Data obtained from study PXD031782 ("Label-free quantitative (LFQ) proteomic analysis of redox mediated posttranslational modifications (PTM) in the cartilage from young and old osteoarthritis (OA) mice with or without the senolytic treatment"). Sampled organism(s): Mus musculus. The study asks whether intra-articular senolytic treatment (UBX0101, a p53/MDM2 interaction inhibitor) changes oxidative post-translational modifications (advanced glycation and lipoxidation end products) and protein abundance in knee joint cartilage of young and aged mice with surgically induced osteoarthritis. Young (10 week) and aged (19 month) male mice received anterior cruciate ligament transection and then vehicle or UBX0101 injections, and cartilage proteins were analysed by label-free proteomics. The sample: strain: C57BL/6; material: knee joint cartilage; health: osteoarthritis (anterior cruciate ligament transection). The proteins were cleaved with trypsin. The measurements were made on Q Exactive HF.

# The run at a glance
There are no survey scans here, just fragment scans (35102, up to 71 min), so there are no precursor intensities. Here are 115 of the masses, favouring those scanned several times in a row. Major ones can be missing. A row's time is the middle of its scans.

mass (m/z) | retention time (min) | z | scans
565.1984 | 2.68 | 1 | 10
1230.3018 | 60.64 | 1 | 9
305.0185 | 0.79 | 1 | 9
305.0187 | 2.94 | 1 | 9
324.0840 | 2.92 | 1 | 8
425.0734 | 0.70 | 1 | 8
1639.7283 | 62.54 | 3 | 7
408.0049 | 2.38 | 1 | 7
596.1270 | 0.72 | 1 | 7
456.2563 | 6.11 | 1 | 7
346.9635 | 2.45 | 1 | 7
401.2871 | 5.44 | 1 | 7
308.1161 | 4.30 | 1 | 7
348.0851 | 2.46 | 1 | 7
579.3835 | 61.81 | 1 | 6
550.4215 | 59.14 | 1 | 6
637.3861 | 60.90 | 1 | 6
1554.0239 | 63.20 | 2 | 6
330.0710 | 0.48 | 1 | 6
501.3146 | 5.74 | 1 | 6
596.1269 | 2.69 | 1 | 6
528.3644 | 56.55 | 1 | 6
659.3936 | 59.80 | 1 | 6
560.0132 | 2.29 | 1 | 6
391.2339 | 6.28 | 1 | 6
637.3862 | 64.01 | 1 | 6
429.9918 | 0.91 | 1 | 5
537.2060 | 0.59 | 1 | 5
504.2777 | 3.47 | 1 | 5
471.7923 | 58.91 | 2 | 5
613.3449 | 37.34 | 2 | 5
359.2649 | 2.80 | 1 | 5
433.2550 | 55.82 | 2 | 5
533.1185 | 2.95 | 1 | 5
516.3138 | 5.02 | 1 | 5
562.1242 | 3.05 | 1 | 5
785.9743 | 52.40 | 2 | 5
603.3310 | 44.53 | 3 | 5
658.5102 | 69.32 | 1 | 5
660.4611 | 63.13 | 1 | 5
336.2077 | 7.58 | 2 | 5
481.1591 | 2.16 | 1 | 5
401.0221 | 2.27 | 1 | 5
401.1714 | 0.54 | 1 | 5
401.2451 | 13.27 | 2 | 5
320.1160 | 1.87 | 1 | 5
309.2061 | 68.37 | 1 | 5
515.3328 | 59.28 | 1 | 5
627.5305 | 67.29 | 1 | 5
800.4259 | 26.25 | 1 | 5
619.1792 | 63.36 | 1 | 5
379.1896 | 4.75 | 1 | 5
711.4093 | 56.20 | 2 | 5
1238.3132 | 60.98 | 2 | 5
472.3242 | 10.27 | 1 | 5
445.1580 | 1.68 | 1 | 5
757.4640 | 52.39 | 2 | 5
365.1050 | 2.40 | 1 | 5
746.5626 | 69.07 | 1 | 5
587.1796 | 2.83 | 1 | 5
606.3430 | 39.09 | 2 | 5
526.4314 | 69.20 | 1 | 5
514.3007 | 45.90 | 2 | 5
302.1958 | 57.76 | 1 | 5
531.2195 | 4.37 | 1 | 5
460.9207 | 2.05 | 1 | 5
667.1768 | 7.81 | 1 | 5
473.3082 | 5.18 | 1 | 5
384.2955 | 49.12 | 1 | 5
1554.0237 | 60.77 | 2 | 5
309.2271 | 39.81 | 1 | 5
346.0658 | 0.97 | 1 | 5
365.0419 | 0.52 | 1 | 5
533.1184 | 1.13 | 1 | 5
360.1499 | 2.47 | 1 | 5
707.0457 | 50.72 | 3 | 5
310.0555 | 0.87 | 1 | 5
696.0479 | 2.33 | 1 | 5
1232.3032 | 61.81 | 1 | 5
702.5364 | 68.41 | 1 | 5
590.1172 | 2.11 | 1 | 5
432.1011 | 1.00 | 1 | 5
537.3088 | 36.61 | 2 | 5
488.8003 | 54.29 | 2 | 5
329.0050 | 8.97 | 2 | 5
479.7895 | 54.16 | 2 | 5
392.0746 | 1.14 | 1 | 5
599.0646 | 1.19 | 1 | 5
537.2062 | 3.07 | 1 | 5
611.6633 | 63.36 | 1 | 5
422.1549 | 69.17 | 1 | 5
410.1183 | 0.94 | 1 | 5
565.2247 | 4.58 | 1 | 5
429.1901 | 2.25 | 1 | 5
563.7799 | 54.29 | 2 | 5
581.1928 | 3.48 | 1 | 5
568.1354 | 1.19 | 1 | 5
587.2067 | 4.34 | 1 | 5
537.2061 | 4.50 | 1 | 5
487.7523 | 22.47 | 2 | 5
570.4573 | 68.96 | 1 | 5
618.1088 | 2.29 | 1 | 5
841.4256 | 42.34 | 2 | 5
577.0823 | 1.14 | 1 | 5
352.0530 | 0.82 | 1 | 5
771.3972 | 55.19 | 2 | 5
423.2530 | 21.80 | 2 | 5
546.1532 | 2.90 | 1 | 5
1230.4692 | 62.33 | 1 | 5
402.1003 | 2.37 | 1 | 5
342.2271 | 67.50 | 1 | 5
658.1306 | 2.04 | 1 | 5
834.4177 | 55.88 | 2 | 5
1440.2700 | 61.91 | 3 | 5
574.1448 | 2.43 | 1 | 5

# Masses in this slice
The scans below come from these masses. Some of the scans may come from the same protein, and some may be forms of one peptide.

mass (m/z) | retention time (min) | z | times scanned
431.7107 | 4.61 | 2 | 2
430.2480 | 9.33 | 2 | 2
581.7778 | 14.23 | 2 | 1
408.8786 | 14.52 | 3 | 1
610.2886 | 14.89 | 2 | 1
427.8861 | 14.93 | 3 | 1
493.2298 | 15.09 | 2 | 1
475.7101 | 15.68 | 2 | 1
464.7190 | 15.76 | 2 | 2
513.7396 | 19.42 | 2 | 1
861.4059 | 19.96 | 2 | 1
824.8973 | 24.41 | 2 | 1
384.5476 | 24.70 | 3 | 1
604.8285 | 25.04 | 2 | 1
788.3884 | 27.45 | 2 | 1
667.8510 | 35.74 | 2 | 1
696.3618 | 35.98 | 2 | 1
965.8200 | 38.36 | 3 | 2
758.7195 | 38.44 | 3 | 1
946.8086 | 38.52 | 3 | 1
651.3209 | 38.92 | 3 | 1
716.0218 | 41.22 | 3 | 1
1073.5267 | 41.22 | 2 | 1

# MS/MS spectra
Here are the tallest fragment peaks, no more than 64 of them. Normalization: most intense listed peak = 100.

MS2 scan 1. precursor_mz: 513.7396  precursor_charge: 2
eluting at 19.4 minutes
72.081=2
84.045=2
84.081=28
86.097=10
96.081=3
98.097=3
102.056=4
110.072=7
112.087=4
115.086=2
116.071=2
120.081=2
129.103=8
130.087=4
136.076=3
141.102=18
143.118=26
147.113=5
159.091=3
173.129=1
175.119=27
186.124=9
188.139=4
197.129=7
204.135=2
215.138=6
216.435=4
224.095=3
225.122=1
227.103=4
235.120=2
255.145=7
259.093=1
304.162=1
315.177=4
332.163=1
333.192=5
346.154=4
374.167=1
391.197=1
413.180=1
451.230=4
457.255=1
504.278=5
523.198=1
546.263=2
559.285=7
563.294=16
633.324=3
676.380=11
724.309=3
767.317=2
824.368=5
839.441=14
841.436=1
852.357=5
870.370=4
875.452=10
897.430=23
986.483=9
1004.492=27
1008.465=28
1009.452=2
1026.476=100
What it could be:
  ELEEISER plus a sodium ion in place of a proton (+21.982 Da), site not determined [tentative, 45%]
  ELEELSER with a sodium ion in place of a proton (+21.982 Da); the site is not settled [tentative, 45%]
Protein: Myosin-4 (Myh4, Q5SX39) (or a close relative)
Assignments for the first candidate: 175.12 [y1+]; 304.16 [y2+]; 391.20 [y3+]; 504.28 [y4+]; 633.32 [y5+]; 897.43 [y7+]; 523.20 [b4+]; 852.36 [b7+]; 374.17 [y3-NH3+]; 767.32 [y6-NH3+]; 225.12 [b2-H2O+]; 102.06 [a1+]; 215.14 [a2+]; 824.37 [a7+]; 1026.48 [parent+]; 84.05 [Imm-E-H2O]; 86.10 [Imm-L/I]; 112.09 [Imm-R-NH3]

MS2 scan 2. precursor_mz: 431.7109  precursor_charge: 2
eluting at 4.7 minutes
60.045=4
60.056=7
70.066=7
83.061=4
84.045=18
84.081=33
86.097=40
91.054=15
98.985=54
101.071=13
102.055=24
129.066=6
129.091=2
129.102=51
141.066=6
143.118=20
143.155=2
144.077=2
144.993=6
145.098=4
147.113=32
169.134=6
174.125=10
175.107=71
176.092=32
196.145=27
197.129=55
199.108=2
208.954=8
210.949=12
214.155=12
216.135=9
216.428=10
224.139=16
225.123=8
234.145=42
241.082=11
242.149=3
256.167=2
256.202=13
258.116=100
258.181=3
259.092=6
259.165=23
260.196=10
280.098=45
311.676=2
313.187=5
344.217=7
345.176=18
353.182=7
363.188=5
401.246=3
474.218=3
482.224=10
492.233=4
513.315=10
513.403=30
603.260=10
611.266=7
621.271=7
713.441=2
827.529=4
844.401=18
What it could be:
  QLEEESK [firm, 99%]
Protein: Myosin-4 (Myh4, Q5SX39) (or a close relative)
Assignments: 147.11 [y1+]; 234.15 [y2+]; 363.19 [y3+]; 492.23 [y4+]; 621.27 [y5+]; 242.15 [b2+]; 129.10 [y1-H2O+]; 216.14 [y2-H2O+]; 345.18 [y3-H2O+]; 474.22 [y4-H2O+]; 603.26 [y5-H2O+]; 224.14 [b2-H2O+]; 225.12 [b2-NH3+]; 353.18 [b3-H2O+]; 482.22 [b4-H2O+]; 611.27 [b5-H2O+]; 101.07 [a1+]; 214.16 [a2+]; 60.05 [Imm-S]; 84.05 [Imm-E-H2O]; 84.08 [Imm-K-NH3]; 86.10 [Imm-L/I]; 102.06 [Imm-E]

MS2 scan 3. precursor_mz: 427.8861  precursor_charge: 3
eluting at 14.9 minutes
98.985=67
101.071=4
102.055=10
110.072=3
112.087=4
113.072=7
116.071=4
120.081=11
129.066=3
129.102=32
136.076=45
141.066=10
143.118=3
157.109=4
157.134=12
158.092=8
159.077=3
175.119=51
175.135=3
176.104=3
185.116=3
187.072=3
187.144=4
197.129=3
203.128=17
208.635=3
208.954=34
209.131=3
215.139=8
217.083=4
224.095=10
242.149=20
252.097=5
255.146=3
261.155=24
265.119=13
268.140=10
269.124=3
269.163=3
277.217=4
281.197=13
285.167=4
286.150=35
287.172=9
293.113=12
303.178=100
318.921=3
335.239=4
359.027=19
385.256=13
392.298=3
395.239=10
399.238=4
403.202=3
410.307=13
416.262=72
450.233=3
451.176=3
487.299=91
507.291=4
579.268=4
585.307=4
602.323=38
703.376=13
What it could be:
  [Carbamidomethyl]-TKYETDAIQR [fair, 75%]
  another sequence or form [speculative, 25%]
Protein: Myosin-4 (Myh4, Q5SX39) (or a close relative), if the peptide is right
Assignments: 175.12 [y1+]; 303.18 [y2+]; 416.26 [y3+]; 208.64 [y3++]; 487.30 [y4+]; 602.32 [y5+]; 703.38 [y6+]; 159.08 [b1+]; 287.17 [b2+]; 450.23 [b3+]; 157.11 [y1-H2O+]; 158.09 [y1-NH3+]; 285.17 [y2-H2O+]; 286.15 [y2-NH3+]; 399.24 [y3-NH3+]; 269.16 [b2-H2O+]; 187.07 [internal DA]; 217.08 [internal TD]; 242.15 [internal IQ]; 265.12 [internal YE-CO]; 293.11 [internal YE]; 101.07 [Imm-Q]; 102.06 [Imm-E]; 112.09 [Imm-R-NH3]; 136.08 [Imm-Y]

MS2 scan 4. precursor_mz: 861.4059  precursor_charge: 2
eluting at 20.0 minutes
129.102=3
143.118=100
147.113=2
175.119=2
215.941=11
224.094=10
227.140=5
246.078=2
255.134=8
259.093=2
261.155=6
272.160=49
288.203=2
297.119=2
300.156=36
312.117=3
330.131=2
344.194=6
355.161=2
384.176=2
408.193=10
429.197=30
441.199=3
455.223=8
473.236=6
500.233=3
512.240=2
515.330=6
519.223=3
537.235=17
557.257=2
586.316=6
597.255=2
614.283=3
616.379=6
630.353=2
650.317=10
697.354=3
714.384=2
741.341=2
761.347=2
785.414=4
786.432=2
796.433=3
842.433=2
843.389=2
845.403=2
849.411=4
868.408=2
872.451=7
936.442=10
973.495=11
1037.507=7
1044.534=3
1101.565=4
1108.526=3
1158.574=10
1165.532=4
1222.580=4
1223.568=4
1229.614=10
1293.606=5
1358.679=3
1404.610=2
What it could be:
  [Carbamidomethyl]-LEEAGGATSAQIEM[Oxidation]NK [fair, 70%]
  another sequence or form [speculative, 30%]
Protein: Myosin-4 (Myh4, Q5SX39) (or a close relative), if the peptide is right
Assignments: 147.11 [y1+]; 261.16 [y2+]; 408.19 [y3+]; 537.24 [y4+]; 650.32 [y5+]; 849.41 [y7+]; 936.44 [y8+]; 1037.51 [y9+]; 1108.53 [y10+]; 1165.53 [y11+]; 1222.58 [y12+]; 1293.61 [y13+]; 300.16 [b2+]; 429.20 [b3+]; 500.23 [b4+]; 557.26 [b5+]; 614.28 [b6+]; 129.10 [y1-H2O+]; 344.19 [y3-CH4SO+]; 473.24 [y4-CH4SO+]; 519.22 [y4-H2O+]; 586.32 [y5-CH4SO+]; 761.35 [y6-NH3+]; 785.41 [y7-CH4SO+]; 872.45 [y8-CH4SO+]; 973.50 [y9-CH4SO+]; 1044.53 [y10-CH4SO+]; 1158.57 [y12-CH4SO+]; 1229.61 [y13-CH4SO+]; 143.12 [a1+]; 272.16 [a2+]; 259.09 [internal EE]; 312.12 [internal EEA-H2O]; 330.13 [internal EEA]

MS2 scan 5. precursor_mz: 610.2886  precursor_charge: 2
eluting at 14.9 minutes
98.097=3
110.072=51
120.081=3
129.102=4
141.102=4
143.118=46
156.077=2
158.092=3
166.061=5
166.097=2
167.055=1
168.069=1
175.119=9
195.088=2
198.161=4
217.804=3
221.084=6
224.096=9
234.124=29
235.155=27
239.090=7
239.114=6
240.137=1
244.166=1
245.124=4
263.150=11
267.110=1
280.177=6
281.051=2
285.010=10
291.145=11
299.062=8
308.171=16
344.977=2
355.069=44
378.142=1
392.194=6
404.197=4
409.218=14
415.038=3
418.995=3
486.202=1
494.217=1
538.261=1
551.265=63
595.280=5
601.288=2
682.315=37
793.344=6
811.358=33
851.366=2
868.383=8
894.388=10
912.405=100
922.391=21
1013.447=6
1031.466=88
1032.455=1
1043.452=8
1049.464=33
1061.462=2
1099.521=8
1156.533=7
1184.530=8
What it could be:
  [Carbamidomethyl]-LHTESGEFSR [fair, 75%]
  another sequence or form [speculative, 25%]
Protein: Myosin-4 (Myh4, Q5SX39), if the peptide is right
Assignments: 175.12 [y1+]; 595.28 [y5+]; 912.41 [y8+]; 1049.46 [y9+]; 308.17 [b2+]; 409.22 [b3+]; 538.26 [b4+]; 682.32 [b6+]; 811.36 [b7+]; 158.09 [y1-NH3+]; 245.12 [y2-NH3+]; 392.19 [y3-NH3+]; 894.39 [y8-H2O+]; 793.34 [b7-H2O+]; 143.12 [a1+]; 280.18 [a2+]; 601.29 [parent-H2O++]; 239.11 [internal HT]; 110.07 [Imm-H]; 120.08 [Imm-F]

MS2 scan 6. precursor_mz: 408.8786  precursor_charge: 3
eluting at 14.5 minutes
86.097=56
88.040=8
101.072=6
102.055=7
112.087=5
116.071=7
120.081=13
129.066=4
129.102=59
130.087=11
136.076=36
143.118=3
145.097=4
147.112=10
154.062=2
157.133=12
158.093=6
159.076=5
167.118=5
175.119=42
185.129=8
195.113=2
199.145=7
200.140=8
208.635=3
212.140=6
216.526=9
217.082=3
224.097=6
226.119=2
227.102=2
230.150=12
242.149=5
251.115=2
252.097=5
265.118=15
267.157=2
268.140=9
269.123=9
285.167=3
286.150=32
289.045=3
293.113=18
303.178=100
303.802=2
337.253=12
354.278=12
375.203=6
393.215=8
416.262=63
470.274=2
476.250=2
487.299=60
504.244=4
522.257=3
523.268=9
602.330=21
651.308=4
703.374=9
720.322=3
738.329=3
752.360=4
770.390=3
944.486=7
What it could be:
  TKYETDAIQR [firm, 99%]
Protein: Myosin-4 (Myh4, Q5SX39) (or a close relative)
Assignments: 175.12 [y1+]; 303.18 [y2+]; 416.26 [y3+]; 208.64 [y3++]; 487.30 [y4+]; 602.33 [y5+]; 703.37 [y6+]; 230.15 [b2+]; 393.22 [b3+]; 522.26 [b4+]; 738.33 [b6+]; 158.09 [y1-NH3+]; 285.17 [y2-H2O+]; 286.15 [y2-NH3+]; 470.27 [y4-NH3+]; 212.14 [b2-H2O+]; 375.20 [b3-H2O+]; 504.24 [b4-H2O+]; 720.32 [b6-H2O+]; 157.13 [internal AI-CO]; 185.13 [internal AI]; 217.08 [internal TD]; 242.15 [internal IQ]; 265.12 [internal YE-CO]; 293.11 [internal YE]; 86.10 [Imm-L/I]; 88.04 [Imm-D]; 101.07 [Imm-Q]; 102.06 [Imm-E]; 112.09 [Imm-R-NH3]; 136.08 [Imm-Y]

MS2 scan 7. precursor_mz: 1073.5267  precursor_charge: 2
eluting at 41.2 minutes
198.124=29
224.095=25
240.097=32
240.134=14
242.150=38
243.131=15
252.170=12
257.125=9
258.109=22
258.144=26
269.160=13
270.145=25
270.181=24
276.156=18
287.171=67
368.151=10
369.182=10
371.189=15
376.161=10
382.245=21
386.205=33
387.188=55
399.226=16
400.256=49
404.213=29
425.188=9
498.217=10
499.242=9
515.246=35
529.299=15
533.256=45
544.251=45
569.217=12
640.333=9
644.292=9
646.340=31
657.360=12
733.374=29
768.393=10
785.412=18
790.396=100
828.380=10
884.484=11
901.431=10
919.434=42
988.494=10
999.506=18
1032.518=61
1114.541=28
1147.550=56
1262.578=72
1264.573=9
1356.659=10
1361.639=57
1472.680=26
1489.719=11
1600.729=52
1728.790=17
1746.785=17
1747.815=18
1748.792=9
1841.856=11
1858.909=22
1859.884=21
What it could be:
  [Carbamidomethyl]-TKLEQQVDDLEGSLEQEK [fair, 70%]
  another sequence or form [speculative, 30%]
Protein: Myosin-4 (Myh4, Q5SX39) (or a close relative), if the peptide is right
Assignments: 276.16 [y2+]; 404.21 [y3+]; 533.26 [y4+]; 646.34 [y5+]; 733.37 [y6+]; 790.40 [y7+]; 919.43 [y8+]; 1032.52 [y9+]; 1147.55 [y10+]; 1262.58 [y11+]; 1361.64 [y12+]; 1489.72 [y13+]; 1746.79 [y15+]; 1859.88 [y16+]; 287.17 [b2+]; 400.26 [b3+]; 529.30 [b4+]; 657.36 [b5+]; 785.41 [b6+]; 884.48 [b7+]; 999.51 [b8+]; 1114.54 [b9+]; 1356.66 [b11+]; 258.14 [y2-H2O+]; 386.21 [y3-H2O+]; 387.19 [y3-NH3+]; 515.25 [y4-H2O+]; 901.43 [y8-H2O+]; 1472.68 [y13-NH3+]; 1600.73 [y14-NH3+]; 1728.79 [y15-H2O+]; 1841.86 [y16-H2O+]; 269.16 [b2-H2O+]; 270.15 [b2-NH3+]; 382.25 [b3-H2O+]; 640.33 [b5-NH3+]; 768.39 [b6-NH3+]; 240.10 [internal EQ-H2O]; 257.13 [internal QQ]; 258.11 [internal EQ]

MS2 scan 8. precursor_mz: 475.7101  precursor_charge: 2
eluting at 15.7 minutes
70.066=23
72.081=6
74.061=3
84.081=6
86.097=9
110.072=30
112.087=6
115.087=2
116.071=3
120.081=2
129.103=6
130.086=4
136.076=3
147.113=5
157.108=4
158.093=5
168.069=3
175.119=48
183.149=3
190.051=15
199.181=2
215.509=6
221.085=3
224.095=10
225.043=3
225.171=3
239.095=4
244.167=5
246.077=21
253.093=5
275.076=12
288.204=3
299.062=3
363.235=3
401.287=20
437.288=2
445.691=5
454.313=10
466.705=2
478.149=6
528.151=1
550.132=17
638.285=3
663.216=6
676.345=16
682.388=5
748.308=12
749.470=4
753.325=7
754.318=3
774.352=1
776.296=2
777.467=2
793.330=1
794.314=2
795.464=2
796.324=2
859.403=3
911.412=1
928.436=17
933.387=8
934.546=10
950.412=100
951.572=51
What it could be:
  HDC[Carbamidomethyl]DLLR with a sodium ion in place of a proton (+21.982 Da); the site is not settled [good, 90%]
Protein: Myosin-4 (Myh4, Q5SX39) (or a close relative)
Assignments: 175.12 [y1+]; 288.20 [y2+]; 401.29 [y3+]; 676.35 [y5+]; 275.08 [b2+]; 550.13 [b4+]; 663.22 [b5+]; 776.30 [b6+]; 157.11 [y1-H2O+]; 158.09 [y1-NH3+]; 796.32 [y6-NH3+]; 748.31 [a6+]; 466.71 [parent-H2O++]; 950.41 [parent+]; 86.10 [Imm-L/I]; 110.07 [Imm-H]; 112.09 [Imm-R-NH3]

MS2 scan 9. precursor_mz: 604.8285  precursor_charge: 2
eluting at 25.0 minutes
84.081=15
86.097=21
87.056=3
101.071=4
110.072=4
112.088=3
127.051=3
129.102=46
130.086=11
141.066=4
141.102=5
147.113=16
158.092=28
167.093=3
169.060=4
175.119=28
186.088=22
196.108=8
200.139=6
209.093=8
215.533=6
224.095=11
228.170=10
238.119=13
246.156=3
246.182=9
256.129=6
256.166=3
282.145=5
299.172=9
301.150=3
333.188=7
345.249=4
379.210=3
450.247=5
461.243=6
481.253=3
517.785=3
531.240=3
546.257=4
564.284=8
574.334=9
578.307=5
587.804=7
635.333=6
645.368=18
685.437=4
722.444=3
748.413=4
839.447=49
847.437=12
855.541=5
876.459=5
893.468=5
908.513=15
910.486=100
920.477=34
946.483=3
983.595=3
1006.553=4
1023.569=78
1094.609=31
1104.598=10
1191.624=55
What it could be:
  NALAH[Carbamidomethyl]ALQSAR [good, 90%]
Protein: Myosin-4 (Myh4, Q5SX39) (or a close relative)
Assignments: 175.12 [y1+]; 246.16 [y2+]; 333.19 [y3+]; 461.24 [y4+]; 574.33 [y5+]; 645.37 [y6+]; 839.45 [y7+]; 910.49 [y8+]; 1023.57 [y9+]; 1094.61 [y10+]; 186.09 [b2+]; 299.17 [b3+]; 564.28 [b5+]; 635.33 [b6+]; 748.41 [b7+]; 876.46 [b8+]; 893.47 [y8-NH3+]; 1006.55 [y9-NH3+]; 169.06 [b2-NH3+]; 282.15 [b3-NH3+]; 946.48 [b9-NH3+]; 87.06 [a1+]; 158.09 [a2+]; 256.17 [internal ALA]; 379.21 [internal LAH[Carbamidomethyl]]; 450.25 [internal ALAH[Carbamidomethyl]]; 86.10 [Imm-L/I]; 101.07 [Imm-Q]; 110.07 [Imm-H]; 112.09 [Imm-R-NH3]

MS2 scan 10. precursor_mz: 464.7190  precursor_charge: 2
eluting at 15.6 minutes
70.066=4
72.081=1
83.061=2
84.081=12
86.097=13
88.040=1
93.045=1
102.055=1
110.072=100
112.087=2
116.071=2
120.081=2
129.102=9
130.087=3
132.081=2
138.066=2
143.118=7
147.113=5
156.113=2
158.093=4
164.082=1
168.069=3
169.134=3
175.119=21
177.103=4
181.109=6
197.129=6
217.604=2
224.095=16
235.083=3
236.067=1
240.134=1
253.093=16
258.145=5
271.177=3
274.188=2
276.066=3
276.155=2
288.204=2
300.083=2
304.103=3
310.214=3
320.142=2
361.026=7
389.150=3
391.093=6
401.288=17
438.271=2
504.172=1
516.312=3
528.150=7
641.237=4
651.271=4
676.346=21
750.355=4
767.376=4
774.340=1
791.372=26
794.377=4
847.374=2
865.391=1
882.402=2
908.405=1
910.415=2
Compared with scan 8, the neutral mass is about 21.98 Da lighter. Shared peaks include scan 8's y1+, y2+, y3+ and y5+. Shifted by that mass: scan 8's b2+ to 253.09, b4+ to 528.15, b5+ to 641.24.
What it could be:
  HDC[Carbamidomethyl]DLLR [firm, 99%]
Protein: Myosin-4 (Myh4, Q5SX39) (or a close relative)
Assignments: 175.12 [y1+]; 288.20 [y2+]; 401.29 [y3+]; 516.31 [y4+]; 676.35 [y5+]; 791.37 [y6+]; 253.09 [b2+]; 528.15 [b4+]; 641.24 [b5+]; 158.09 [y1-NH3+]; 271.18 [y2-NH3+]; 774.34 [y6-NH3+]; 235.08 [b2-H2O+]; 276.07 [internal DC[Carbamidomethyl]]; 389.15 [internal C[Carbamidomethyl]DL]; 391.09 [internal DC[Carbamidomethyl]D]; 86.10 [Imm-L/I]; 88.04 [Imm-D]; 110.07 [Imm-H]; 112.09 [Imm-R-NH3]

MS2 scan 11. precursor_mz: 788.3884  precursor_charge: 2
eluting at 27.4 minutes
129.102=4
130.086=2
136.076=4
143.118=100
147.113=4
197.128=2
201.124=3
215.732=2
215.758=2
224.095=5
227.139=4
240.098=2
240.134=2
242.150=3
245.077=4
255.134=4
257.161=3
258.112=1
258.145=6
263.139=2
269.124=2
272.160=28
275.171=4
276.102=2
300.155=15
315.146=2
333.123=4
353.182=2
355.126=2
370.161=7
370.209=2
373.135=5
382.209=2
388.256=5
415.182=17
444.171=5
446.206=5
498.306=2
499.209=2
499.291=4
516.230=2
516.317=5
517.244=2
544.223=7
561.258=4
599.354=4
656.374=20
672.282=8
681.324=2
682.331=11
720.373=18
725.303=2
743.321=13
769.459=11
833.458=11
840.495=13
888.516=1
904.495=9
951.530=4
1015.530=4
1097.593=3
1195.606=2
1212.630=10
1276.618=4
What it could be:
  [Carbamidomethyl]-IEDEQALGM[Oxidation]QLQK [fair, 75%]
  another sequence or form [speculative, 25%]
Protein: Myosin-4 (Myh4, Q5SX39) (or a close relative), if the peptide is right
Assignments: 147.11 [y1+]; 275.17 [y2+]; 388.26 [y3+]; 516.32 [y4+]; 720.37 [y6+]; 833.46 [y7+]; 904.50 [y8+]; 1276.62 [y11+]; 300.16 [b2+]; 415.18 [b3+]; 544.22 [b4+]; 672.28 [b5+]; 743.32 [b6+]; 129.10 [y1-H2O+]; 130.09 [y1-NH3+]; 257.16 [y2-H2O+]; 258.15 [y2-NH3+]; 498.31 [y4-H2O+]; 499.29 [y4-NH3+]; 599.35 [y5-CH4SO+]; 656.37 [y6-CH4SO+]; 769.46 [y7-CH4SO+]; 840.50 [y8-CH4SO+]; 1015.53 [y9-NH3+]; 1097.59 [y10-CH4SO+]; 725.30 [b6-H2O+]; 143.12 [a1+]; 272.16 [a2+]; 516.23 [a4+]; 242.15 [internal QL]; 245.08 [internal ED]; 276.10 [internal M[Oxidation]Q]; 333.12 [internal GM[Oxidation]Q]; 355.13 [internal DEQ-H2O]; 370.21 [internal QLQ]; 373.14 [internal DEQ]; 444.17 [internal DEQA]; 446.21 [internal LGM[Oxidation]Q]; 517.24 [internal M[Oxidation]QLQ]

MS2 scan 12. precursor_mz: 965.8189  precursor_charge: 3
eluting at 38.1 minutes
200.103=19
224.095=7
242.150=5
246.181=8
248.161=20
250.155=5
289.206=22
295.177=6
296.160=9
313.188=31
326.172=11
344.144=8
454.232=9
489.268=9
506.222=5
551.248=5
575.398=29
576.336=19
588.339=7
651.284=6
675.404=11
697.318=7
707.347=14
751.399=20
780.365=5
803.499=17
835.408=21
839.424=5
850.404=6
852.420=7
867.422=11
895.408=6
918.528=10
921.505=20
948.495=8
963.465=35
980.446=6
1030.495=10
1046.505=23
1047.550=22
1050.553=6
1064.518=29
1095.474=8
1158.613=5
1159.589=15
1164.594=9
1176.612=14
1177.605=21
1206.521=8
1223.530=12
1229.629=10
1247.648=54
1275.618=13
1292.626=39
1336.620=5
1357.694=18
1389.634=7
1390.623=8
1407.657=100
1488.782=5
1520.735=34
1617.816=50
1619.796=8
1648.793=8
What it could be:
  ALQEAH[Carbamidomethyl]QQTLDDLQAEEDKVNTLTK [fair, 65%]
  ALQE[Carbamidomethyl]AHQQTLDDLQAEEDKVNTLTK [speculative, 5%]
  another sequence or form [speculative, 30%]
Protein: Myosin-4 (Myh4, Q5SX39) (or a close relative), if the peptide is right
Assignments for the first candidate: 248.16 [y2+]; 576.34 [y5+]; 675.40 [y6+]; 803.50 [y7+]; 918.53 [y8+]; 1176.61 [y10+]; 1247.65 [y11+]; 1488.78 [y13+]; 313.19 [b3+]; 707.35 [b6+]; 835.41 [b7+]; 963.47 [b8+]; 1064.52 [b9+]; 1177.61 [b10+]; 1292.63 [b11+]; 1407.66 [b12+]; 1520.74 [b13+]; 1648.79 [b14+]; 1229.63 [y11-H2O+]; 1357.69 [y12-H2O+]; 295.18 [b3-H2O+]; 296.16 [b3-NH3+]; 1046.51 [b9-H2O+]; 1159.59 [b10-H2O+]; 1389.63 [b12-H2O+]; 1390.62 [b12-NH3+]; 200.10 [internal QA]; 242.15 [internal LQ]; 344.14 [internal LDD]

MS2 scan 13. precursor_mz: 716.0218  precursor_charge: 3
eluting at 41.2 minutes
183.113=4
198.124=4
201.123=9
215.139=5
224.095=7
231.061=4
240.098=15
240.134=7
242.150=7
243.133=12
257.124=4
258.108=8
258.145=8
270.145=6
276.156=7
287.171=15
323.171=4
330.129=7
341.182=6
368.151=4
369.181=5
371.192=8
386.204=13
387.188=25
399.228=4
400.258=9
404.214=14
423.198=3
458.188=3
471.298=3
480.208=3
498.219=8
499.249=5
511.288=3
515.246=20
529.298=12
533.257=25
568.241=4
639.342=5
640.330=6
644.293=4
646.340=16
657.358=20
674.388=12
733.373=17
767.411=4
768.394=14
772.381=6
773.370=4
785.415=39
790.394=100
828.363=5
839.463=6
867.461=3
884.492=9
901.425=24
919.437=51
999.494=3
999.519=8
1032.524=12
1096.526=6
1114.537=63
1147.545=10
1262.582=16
What it could be:
  [Carbamidomethyl]-TKLEQQVDDLEGSLEQEK [fair, 70%]
  another sequence or form [speculative, 30%]
Protein: Myosin-4 (Myh4, Q5SX39) (or a close relative), if the peptide is right
Assignments: 276.16 [y2+]; 404.21 [y3+]; 533.26 [y4+]; 646.34 [y5+]; 733.37 [y6+]; 790.39 [y7+]; 919.44 [y8+]; 1032.52 [y9+]; 1147.55 [y10+]; 1262.58 [y11+]; 287.17 [b2+]; 400.26 [b3+]; 529.30 [b4+]; 657.36 [b5+]; 785.42 [b6+]; 884.49 [b7+]; 999.52 [b8+]; 1114.54 [b9+]; 258.15 [y2-H2O+]; 386.20 [y3-H2O+]; 387.19 [y3-NH3+]; 515.25 [y4-H2O+]; 772.38 [y7-H2O+]; 773.37 [y7-NH3+]; 901.43 [y8-H2O+]; 270.15 [b2-NH3+]; 511.29 [b4-H2O+]; 639.34 [b5-H2O+]; 640.33 [b5-NH3+]; 767.41 [b6-H2O+]; 768.39 [b6-NH3+]; 867.46 [b7-NH3+]; 1096.53 [b9-H2O+]; 183.11 [internal SL-H2O]; 201.12 [internal SL]; 215.14 [internal LE-CO]; 231.06 [internal DD]; 240.10 [internal EQ-H2O]; 243.13 [internal LE]; 257.12 [internal QQ]; 258.11 [internal EQ]; 330.13 [internal VDD]; 371.19 [internal LEQ]; 458.19 [internal QVDD]; 499.25 [internal LEQQ]

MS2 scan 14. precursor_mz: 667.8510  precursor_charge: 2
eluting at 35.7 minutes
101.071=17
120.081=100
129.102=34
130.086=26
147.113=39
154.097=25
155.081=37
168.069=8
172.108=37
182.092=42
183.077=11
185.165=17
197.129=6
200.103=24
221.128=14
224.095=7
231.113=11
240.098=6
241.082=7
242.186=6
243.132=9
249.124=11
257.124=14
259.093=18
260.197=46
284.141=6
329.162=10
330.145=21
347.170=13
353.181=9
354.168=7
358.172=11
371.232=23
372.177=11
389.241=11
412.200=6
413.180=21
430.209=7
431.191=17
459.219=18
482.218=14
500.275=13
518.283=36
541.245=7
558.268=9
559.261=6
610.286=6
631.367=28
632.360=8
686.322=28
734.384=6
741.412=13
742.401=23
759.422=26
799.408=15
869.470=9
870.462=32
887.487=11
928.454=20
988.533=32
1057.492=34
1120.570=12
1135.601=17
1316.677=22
What it could be:
  QAFTQQIEELK [firm, 99%]
Protein: Myosin-4 (Myh4, Q5SX39) (or a close relative)
Assignments: 147.11 [y1+]; 260.20 [y2+]; 389.24 [y3+]; 518.28 [y4+]; 631.37 [y5+]; 759.42 [y6+]; 887.49 [y7+]; 988.53 [y8+]; 1135.60 [y9+]; 200.10 [b2+]; 347.17 [b3+]; 129.10 [y1-H2O+]; 130.09 [y1-NH3+]; 242.19 [y2-H2O+]; 371.23 [y3-H2O+]; 500.28 [y4-H2O+]; 741.41 [y6-H2O+]; 742.40 [y6-NH3+]; 869.47 [y7-H2O+]; 870.46 [y7-NH3+]; 182.09 [b2-H2O+]; 183.08 [b2-NH3+]; 329.16 [b3-H2O+]; 330.15 [b3-NH3+]; 430.21 [b4-H2O+]; 431.19 [b4-NH3+]; 558.27 [b5-H2O+]; 686.32 [b6-H2O+]; 799.41 [b7-H2O+]; 928.45 [b8-H2O+]; 1057.49 [b9-H2O+]; 101.07 [a1+]; 172.11 [a2+]; 221.13 [internal FT-CO]; 231.11 [internal FT-H2O]; 241.08 [internal EE-H2O]; 243.13 [internal IE]; 249.12 [internal FT]; 257.12 [internal QQ]; 259.09 [internal EE]; 354.17 [internal IEE-H2O]; 358.17 [internal TQQ]; 372.18 [internal IEE]; 120.08 [Imm-F]

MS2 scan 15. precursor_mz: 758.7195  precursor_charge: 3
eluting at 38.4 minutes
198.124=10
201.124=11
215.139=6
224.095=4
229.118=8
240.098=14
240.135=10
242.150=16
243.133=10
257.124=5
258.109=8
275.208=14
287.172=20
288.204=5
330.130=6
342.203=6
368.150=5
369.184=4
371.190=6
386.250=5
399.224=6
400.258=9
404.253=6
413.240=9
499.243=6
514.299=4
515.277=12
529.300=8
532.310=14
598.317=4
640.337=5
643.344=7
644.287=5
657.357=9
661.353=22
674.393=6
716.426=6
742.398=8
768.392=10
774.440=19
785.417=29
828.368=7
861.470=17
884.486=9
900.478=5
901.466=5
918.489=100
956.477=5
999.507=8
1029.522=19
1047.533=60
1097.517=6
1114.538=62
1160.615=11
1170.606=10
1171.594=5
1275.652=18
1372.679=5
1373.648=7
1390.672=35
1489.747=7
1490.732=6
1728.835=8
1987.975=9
What it could be:
  [Carbamidomethyl]-TKLEQQVDDLEGSLEQEKK [fair, 75%]
  another sequence or form [speculative, 25%]
Protein: Myosin-4 (Myh4, Q5SX39) (or a close relative), if the peptide is right
Assignments: 275.21 [y2+]; 404.25 [y3+]; 532.31 [y4+]; 661.35 [y5+]; 774.44 [y6+]; 861.47 [y7+]; 918.49 [y8+]; 1047.53 [y9+]; 1160.62 [y10+]; 1275.65 [y11+]; 1390.67 [y12+]; 1489.75 [y13+]; 1987.98 [y17+]; 287.17 [b2+]; 400.26 [b3+]; 529.30 [b4+]; 657.36 [b5+]; 785.42 [b6+]; 884.49 [b7+]; 999.51 [b8+]; 1114.54 [b9+]; 514.30 [y4-H2O+]; 515.28 [y4-NH3+]; 643.34 [y5-H2O+]; 900.48 [y8-H2O+]; 901.47 [y8-NH3+]; 1029.52 [y9-H2O+]; 1373.65 [y12-NH3+]; 1728.84 [y15-NH3+]; 640.34 [b5-NH3+]; 768.39 [b6-NH3+]; 1097.52 [b9-NH3+]; 201.12 [internal SL]; 215.14 [internal LE-CO]; 229.12 [internal DL]; 240.10 [internal EQ-H2O]; 243.13 [internal LE]; 257.12 [internal QQ]; 258.11 [internal EQ]; 330.13 [internal VDD]; 371.19 [internal LEQ]

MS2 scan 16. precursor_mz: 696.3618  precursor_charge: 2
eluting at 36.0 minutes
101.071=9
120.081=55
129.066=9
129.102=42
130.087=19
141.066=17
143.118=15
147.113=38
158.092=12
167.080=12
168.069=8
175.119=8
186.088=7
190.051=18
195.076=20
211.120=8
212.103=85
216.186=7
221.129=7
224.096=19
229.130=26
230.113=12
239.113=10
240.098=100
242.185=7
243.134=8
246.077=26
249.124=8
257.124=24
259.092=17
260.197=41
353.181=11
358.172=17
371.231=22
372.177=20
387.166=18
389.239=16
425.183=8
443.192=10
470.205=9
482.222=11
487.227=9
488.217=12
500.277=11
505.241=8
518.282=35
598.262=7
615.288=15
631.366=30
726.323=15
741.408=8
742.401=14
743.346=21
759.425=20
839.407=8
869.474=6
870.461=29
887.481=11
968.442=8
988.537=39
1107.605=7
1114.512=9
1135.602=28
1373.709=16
Against scan 14, the neutral mass is about 57.02 Da heavier. Recurring here: that scan's y2+, y3+, y4+, y5+, y6+, y7+, y8+ and y9+. Moved by the same mass: that scan's b2+ to 257.12.
What it could be:
  [Carbamidomethyl]-QAFTQQIEELK [good, 85%]
  another sequence or form [speculative, 15%]
Protein: Myosin-4 (Myh4, Q5SX39) (or a close relative)
Assignments: 147.11 [y1+]; 260.20 [y2+]; 389.24 [y3+]; 518.28 [y4+]; 631.37 [y5+]; 759.43 [y6+]; 887.48 [y7+]; 988.54 [y8+]; 1135.60 [y9+]; 186.09 [b1+]; 257.12 [b2+]; 505.24 [b4+]; 129.10 [y1-H2O+]; 130.09 [y1-NH3+]; 242.19 [y2-H2O+]; 371.23 [y3-H2O+]; 741.41 [y6-H2O+]; 742.40 [y6-NH3+]; 869.47 [y7-H2O+]; 870.46 [y7-NH3+]; 239.11 [b2-H2O+]; 240.10 [b2-NH3+]; 387.17 [b3-NH3+]; 487.23 [b4-H2O+]; 488.22 [b4-NH3+]; 615.29 [b5-H2O+]; 743.35 [b6-H2O+]; 1114.51 [b9-H2O+]; 158.09 [a1+]; 229.13 [a2+]; 212.10 [internal TQ-H2O]; 221.13 [internal FT-CO]; 230.11 [internal TQ]; 243.13 [internal IE]; 249.12 [internal FT]; 259.09 [internal EE]; 358.17 [internal TQQ]; 372.18 [internal IEE]; 101.07 [Imm-Q]; 120.08 [Imm-F]

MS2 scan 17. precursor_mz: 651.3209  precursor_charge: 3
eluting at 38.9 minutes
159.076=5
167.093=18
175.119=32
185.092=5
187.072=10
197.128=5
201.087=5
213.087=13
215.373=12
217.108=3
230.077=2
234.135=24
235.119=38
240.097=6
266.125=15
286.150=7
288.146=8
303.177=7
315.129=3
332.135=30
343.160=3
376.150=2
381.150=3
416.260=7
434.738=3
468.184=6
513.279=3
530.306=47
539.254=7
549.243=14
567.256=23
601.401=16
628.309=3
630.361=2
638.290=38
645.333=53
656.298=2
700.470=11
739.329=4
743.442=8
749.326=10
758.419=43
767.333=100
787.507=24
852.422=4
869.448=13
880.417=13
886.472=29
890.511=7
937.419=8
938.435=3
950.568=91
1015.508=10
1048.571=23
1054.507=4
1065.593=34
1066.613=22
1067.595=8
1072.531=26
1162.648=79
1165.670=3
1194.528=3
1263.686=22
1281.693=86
What it could be:
  [Carbamidomethyl]-HADSVAELGEQIDNLQR [tentative, 45%]
  H[Carbamidomethyl]ADSVAELGEQIDNLQR [speculative, 30%]
  another sequence or form [speculative, 25%]
Protein: Myosin-4 (Myh4, Q5SX39) (or a close relative), if the peptide is right
Assignments for the first candidate: 175.12 [y1+]; 303.18 [y2+]; 416.26 [y3+]; 530.31 [y4+]; 645.33 [y5+]; 758.42 [y6+]; 886.47 [y7+]; 1015.51 [y8+]; 1072.53 [y9+]; 266.13 [b2+]; 381.15 [b3+]; 468.18 [b4+]; 567.26 [b5+]; 638.29 [b6+]; 767.33 [b7+]; 880.42 [b8+]; 1194.53 [b11+]; 286.15 [y2-NH3+]; 513.28 [y4-NH3+]; 628.31 [y5-NH3+]; 869.45 [y7-NH3+]; 434.74 [y7-H2O++]; 549.24 [b5-H2O+]; 749.33 [b7-H2O+]; 167.09 [a1+]; 539.25 [a5+]; 852.42 [a8+]; 159.08 [internal AD-CO]; 187.07 [internal AD]; 201.09 [internal AE]; 230.08 [internal DN]; 315.13 [internal GEQ]; 343.16 [internal IDN]

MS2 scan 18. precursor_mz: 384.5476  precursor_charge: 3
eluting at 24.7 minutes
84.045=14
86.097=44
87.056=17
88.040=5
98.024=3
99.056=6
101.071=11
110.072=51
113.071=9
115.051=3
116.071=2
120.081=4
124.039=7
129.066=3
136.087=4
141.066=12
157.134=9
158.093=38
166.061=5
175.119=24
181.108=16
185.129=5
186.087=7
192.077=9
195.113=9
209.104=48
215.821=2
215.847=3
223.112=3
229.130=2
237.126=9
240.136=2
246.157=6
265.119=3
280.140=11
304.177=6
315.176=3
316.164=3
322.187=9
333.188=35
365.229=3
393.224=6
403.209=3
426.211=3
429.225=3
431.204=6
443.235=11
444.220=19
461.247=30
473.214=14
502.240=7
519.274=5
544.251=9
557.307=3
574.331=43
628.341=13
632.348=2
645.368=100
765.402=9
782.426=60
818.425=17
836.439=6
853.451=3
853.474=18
Against scan 9, this peptide measures about 57.02 Da lighter. Recurring here: that scan's b2+, y1+, y2+, y3+, y4+, y5+ and y6+. Shifted by that mass: scan 9's y7+ to 782.43.
What it could be:
  NALAHALQSAR [firm, 99%]
Protein: Myosin-4 (Myh4, Q5SX39) (or a close relative)
Assignments: 175.12 [y1+]; 246.16 [y2+]; 333.19 [y3+]; 461.25 [y4+]; 574.33 [y5+]; 645.37 [y6+]; 782.43 [y7+]; 186.09 [b2+]; 229.13 [y2-NH3+]; 315.18 [y3-H2O+]; 316.16 [y3-NH3+]; 443.24 [y4-H2O+]; 444.22 [y4-NH3+]; 557.31 [y5-NH3+]; 628.34 [y6-NH3+]; 765.40 [y7-NH3+]; 836.44 [y8-NH3+]; 87.06 [a1+]; 158.09 [a2+]; 157.13 [internal AL-CO]; 181.11 [internal AH-CO]; 185.13 [internal AL]; 209.10 [internal AH]; 280.14 [internal AHA]; 322.19 [internal LAH]; 393.22 [internal ALAH]; 84.05 [Imm-Q-NH3]; 86.10 [Imm-L/I]; 101.07 [Imm-Q]; 110.07 [Imm-H]

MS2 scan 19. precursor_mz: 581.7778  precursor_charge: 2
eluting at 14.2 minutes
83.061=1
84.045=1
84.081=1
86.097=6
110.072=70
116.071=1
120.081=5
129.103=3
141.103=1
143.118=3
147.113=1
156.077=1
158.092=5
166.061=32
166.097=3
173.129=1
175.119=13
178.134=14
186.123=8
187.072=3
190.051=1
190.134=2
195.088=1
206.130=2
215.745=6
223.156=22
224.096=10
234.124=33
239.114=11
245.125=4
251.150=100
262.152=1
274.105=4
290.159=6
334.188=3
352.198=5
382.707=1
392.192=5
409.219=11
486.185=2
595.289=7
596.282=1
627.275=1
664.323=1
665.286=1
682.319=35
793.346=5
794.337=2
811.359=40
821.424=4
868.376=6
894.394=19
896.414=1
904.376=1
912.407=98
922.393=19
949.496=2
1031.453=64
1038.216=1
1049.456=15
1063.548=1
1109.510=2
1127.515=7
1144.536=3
What it could be:
  LHTESGEFSR [firm, 99%]
Protein: Myosin-4 (Myh4, Q5SX39)
Assignments: 175.12 [y1+]; 262.15 [y2+]; 409.22 [y3+]; 595.29 [y5+]; 682.32 [y6+]; 811.36 [y7+]; 912.41 [y8+]; 1049.46 [y9+]; 251.15 [b2+]; 352.20 [b3+]; 158.09 [y1-NH3+]; 245.13 [y2-NH3+]; 392.19 [y3-NH3+]; 665.29 [y6-NH3+]; 793.35 [y7-H2O+]; 794.34 [y7-NH3+]; 894.39 [y8-H2O+]; 1031.45 [y9-H2O+]; 334.19 [b3-H2O+]; 223.16 [a2+]; 187.07 [internal GE]; 239.11 [internal HT]; 274.11 [internal ESG]; 84.05 [Imm-E-H2O]; 86.10 [Imm-L/I]; 110.07 [Imm-H]; 120.08 [Imm-F]

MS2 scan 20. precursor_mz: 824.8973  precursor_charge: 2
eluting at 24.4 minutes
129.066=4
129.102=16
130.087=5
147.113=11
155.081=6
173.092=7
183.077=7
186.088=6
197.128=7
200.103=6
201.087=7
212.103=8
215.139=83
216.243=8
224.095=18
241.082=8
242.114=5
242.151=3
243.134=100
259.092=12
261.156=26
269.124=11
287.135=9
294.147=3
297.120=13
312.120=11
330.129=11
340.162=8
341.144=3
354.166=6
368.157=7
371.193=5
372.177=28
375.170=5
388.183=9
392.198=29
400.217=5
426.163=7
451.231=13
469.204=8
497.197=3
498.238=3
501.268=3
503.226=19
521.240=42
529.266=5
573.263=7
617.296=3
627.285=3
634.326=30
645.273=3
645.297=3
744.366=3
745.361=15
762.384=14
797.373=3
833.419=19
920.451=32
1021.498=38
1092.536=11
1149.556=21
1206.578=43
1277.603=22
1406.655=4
What it could be:
  LEEAGGATSAQIEMNK [firm, 99%]
Protein: Myosin-4 (Myh4, Q5SX39) (or a close relative)
Assignments: 147.11 [y1+]; 261.16 [y2+]; 392.20 [y3+]; 521.24 [y4+]; 634.33 [y5+]; 762.38 [y6+]; 833.42 [y7+]; 920.45 [y8+]; 1021.50 [y9+]; 1092.54 [y10+]; 1149.56 [y11+]; 1206.58 [y12+]; 1406.66 [y14+]; 243.13 [b2+]; 372.18 [b3+]; 129.10 [y1-H2O+]; 130.09 [y1-NH3+]; 375.17 [y3-NH3+]; 503.23 [y4-H2O+]; 617.30 [y5-NH3+]; 744.37 [y6-H2O+]; 745.36 [y6-NH3+]; 354.17 [b3-H2O+]; 215.14 [a2+]; 129.07 [internal AG]; 155.08 [internal AT-H2O]; 173.09 [internal AT]; 183.08 [internal EA-H2O]; 186.09 [internal AGG]; 200.10 [internal AQ]; 201.09 [internal EA]; 241.08 [internal EE-H2O]; 242.15 [internal QI]; 259.09 [internal EE]; 269.12 [internal SAQ-H2O]; 287.14 [internal SAQ]; 312.12 [internal EEA-H2O]; 330.13 [internal EEA]; 371.19 [internal QIE]; 388.18 [internal TSAQ]; 400.22 [internal SAQI]

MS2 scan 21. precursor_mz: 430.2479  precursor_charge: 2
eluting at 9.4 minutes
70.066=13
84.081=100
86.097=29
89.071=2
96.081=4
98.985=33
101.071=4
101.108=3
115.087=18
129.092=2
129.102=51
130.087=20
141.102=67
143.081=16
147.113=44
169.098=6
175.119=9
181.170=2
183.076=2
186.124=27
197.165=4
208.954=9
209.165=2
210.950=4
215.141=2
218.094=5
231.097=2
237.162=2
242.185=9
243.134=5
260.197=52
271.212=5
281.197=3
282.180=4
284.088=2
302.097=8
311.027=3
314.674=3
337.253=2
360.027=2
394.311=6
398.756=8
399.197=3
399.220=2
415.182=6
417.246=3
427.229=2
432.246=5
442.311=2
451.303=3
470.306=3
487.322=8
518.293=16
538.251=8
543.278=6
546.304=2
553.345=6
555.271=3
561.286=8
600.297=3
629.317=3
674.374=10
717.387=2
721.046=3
What it could be:
  [Carbamidomethyl]-KLEGDLK [good, 90%]
Protein: Myosin-4 (Myh4, Q5SX39) (or a close relative)
Assignments: 147.11 [y1+]; 260.20 [y2+]; 432.25 [y4+]; 561.29 [y5+]; 674.37 [y6+]; 186.12 [b1+]; 600.30 [b5+]; 129.10 [y1-H2O+]; 130.09 [y1-NH3+]; 242.19 [y2-H2O+]; 543.28 [y5-H2O+]; 281.20 [b2-H2O+]; 282.18 [b2-NH3+]; 271.21 [a2+]; 284.09 [internal EGD-H2O]; 302.10 [internal EGD]; 415.18 [internal LEGD]; 84.08 [Imm-K-NH3]; 86.10 [Imm-L/I]; 101.11 [Imm-K]

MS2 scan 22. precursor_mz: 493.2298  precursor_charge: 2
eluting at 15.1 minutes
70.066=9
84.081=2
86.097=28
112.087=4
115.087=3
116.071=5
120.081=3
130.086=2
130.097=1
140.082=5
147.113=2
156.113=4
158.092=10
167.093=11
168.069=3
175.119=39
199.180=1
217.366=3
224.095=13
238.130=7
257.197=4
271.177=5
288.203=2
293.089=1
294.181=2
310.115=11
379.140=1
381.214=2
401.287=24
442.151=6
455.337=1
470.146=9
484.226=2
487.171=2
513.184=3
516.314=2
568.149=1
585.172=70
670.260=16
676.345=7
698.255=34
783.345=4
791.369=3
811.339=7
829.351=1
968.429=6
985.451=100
Relative to scan 10, this peptide measures about 57.02 Da heavier. The peaks in common include that scan's y1+, y2+, y3+, y4+, y5+ and y6+. Shifted by that mass: scan 10's b2+ to 310.12, b4+ to 585.17, b5+ to 698.26.
What it could be:
  [Carbamidomethyl]-HDC[Carbamidomethyl]DLLR [fair, 80%]
  H[Carbamidomethyl]DC[Carbamidomethyl]DLLR [speculative, 10%]
Protein: Myosin-4 (Myh4, Q5SX39) (or a close relative)
Assignments for the first candidate: 175.12 [y1+]; 288.20 [y2+]; 401.29 [y3+]; 516.31 [y4+]; 676.35 [y5+]; 791.37 [y6+]; 310.12 [b2+]; 470.15 [b3+]; 585.17 [b4+]; 293.09 [b4++]; 698.26 [b5+]; 811.34 [b6+]; 158.09 [y1-NH3+]; 271.18 [y2-NH3+]; 167.09 [a1+]; 442.15 [a3+]; 670.26 [a5+]; 783.35 [a6+]; 484.23 [parent-H2O++]; 985.45 [parent+]; 86.10 [Imm-L/I]; 112.09 [Imm-R-NH3]

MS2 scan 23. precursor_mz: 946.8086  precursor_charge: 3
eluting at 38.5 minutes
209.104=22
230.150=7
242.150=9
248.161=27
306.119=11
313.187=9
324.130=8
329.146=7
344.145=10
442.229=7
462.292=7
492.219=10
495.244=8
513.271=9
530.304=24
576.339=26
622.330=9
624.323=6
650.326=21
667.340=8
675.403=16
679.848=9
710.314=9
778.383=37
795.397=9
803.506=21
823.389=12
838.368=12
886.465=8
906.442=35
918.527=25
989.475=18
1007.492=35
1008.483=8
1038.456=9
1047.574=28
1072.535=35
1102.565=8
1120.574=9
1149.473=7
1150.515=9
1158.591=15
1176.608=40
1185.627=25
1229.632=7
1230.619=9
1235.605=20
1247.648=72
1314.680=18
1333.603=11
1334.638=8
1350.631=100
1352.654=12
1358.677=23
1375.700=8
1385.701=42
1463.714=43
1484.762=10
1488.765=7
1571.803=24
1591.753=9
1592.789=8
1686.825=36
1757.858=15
What it could be:
  ALQEAHQQTLDDLQAEEDKVNTLTK [firm, 99%]
Protein: Myosin-4 (Myh4, Q5SX39) (or a close relative)
Assignments: 248.16 [y2+]; 462.29 [y4+]; 576.34 [y5+]; 675.40 [y6+]; 803.51 [y7+]; 918.53 [y8+]; 1047.57 [y9+]; 1176.61 [y10+]; 1247.65 [y11+]; 624.32 [y11++]; 1375.70 [y12+]; 313.19 [b3+]; 442.23 [b4+]; 513.27 [b5+]; 650.33 [b6+]; 778.38 [b7+]; 906.44 [b8+]; 1007.49 [b9+]; 1120.57 [b10+]; 1235.61 [b11+]; 1350.63 [b12+]; 1463.71 [b13+]; 1591.75 [b14+]; 230.15 [y2-H2O+]; 1158.59 [y10-H2O+]; 1229.63 [y11-H2O+]; 1230.62 [y11-NH3+]; 1358.68 [y12-NH3+]; 679.85 [y12-NH3++]; 989.48 [b9-H2O+]; 495.24 [b9-H2O++]; 1102.57 [b10-H2O+]; 1333.60 [b12-NH3+]; 823.39 [b15-NH3++]; 622.33 [a6+]; 209.10 [internal AH]; 242.15 [internal LQ]; 329.15 [internal QEA]; 344.15 [internal LDD]

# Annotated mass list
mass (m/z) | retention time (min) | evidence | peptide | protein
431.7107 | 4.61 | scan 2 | QLEEESK | Myh4 (or a close relative)
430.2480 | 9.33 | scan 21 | [Carbamidomethyl]-KLEGDLK | Myh4 (or a close relative)
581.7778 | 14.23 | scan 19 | LHTESGEFSR | Myh4
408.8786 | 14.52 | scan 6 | TKYETDAIQR | Myh4 (or a close relative)
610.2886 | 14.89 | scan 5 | [Carbamidomethyl]-LHTESGEFSR (uncertain) | Myh4, if the peptide is right
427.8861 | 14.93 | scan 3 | [Carbamidomethyl]-TKYETDAIQR (uncertain) | Myh4 (or a close relative), if the peptide is right
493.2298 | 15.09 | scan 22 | [Carbamidomethyl]-HDC[Carbamidomethyl]DLLR (site uncertain) | Myh4 (or a close relative)
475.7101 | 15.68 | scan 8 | HDC[Carbamidomethyl]DLLR, carrying a sodium ion in place of a proton (+21.982 Da) at an undetermined site | Myh4 (or a close relative)
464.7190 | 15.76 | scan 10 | HDC[Carbamidomethyl]DLLR | Myh4 (or a close relative)
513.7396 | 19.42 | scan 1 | ELEEISER plus a sodium ion in place of a proton (+21.982 Da), site not determined (I or L uncertain) | Myh4 (or a close relative)
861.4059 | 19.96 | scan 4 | [Carbamidomethyl]-LEEAGGATSAQIEM[Oxidation]NK (uncertain) | Myh4 (or a close relative), if the peptide is right
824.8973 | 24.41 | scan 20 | LEEAGGATSAQIEMNK | Myh4 (or a close relative)
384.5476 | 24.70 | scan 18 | NALAHALQSAR | Myh4 (or a close relative)
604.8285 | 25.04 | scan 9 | NALAH[Carbamidomethyl]ALQSAR | Myh4 (or a close relative)
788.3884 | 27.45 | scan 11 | [Carbamidomethyl]-IEDEQALGM[Oxidation]QLQK (uncertain) | Myh4 (or a close relative), if the peptide is right
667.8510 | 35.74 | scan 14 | QAFTQQIEELK | Myh4 (or a close relative)
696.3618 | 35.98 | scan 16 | [Carbamidomethyl]-QAFTQQIEELK | Myh4 (or a close relative)
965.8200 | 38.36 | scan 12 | ALQEAH[Carbamidomethyl]QQTLDDLQAEEDKVNTLTK (uncertain) | Myh4 (or a close relative), if the peptide is right
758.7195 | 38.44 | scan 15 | [Carbamidomethyl]-TKLEQQVDDLEGSLEQEKK (uncertain) | Myh4 (or a close relative), if the peptide is right
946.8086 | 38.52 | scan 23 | ALQEAHQQTLDDLQAEEDKVNTLTK | Myh4 (or a close relative)
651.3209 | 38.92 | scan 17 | [Carbamidomethyl]-HADSVAELGEQIDNLQR (only a guess) | Myh4 (or a close relative), if the peptide is right
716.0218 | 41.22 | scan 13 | [Carbamidomethyl]-TKLEQQVDDLEGSLEQEK (uncertain) | Myh4 (or a close relative), if the peptide is right
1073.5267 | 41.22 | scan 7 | [Carbamidomethyl]-TKLEQQVDDLEGSLEQEK (uncertain) | Myh4 (or a close relative), if the peptide is right

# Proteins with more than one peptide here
- Scans 1, 2, 6, 8, 9, 10, 14, 16, 18, 19, 20, 21, 22 and 23: 10 peptides of Myosin-4 (Myh4, Q5SX39). These scans cover residues 1002-1026, 1058-1064, 1146-1169, 1284-1293, 1310-1320, 1322-1328, 1331-1348 and 1377-1386 of its 1939 residues. 9 of the peptides could also come from a close relative. Scans 3, 4, 5, 7, 11, 12, 13, 15 and 17 may belong here too.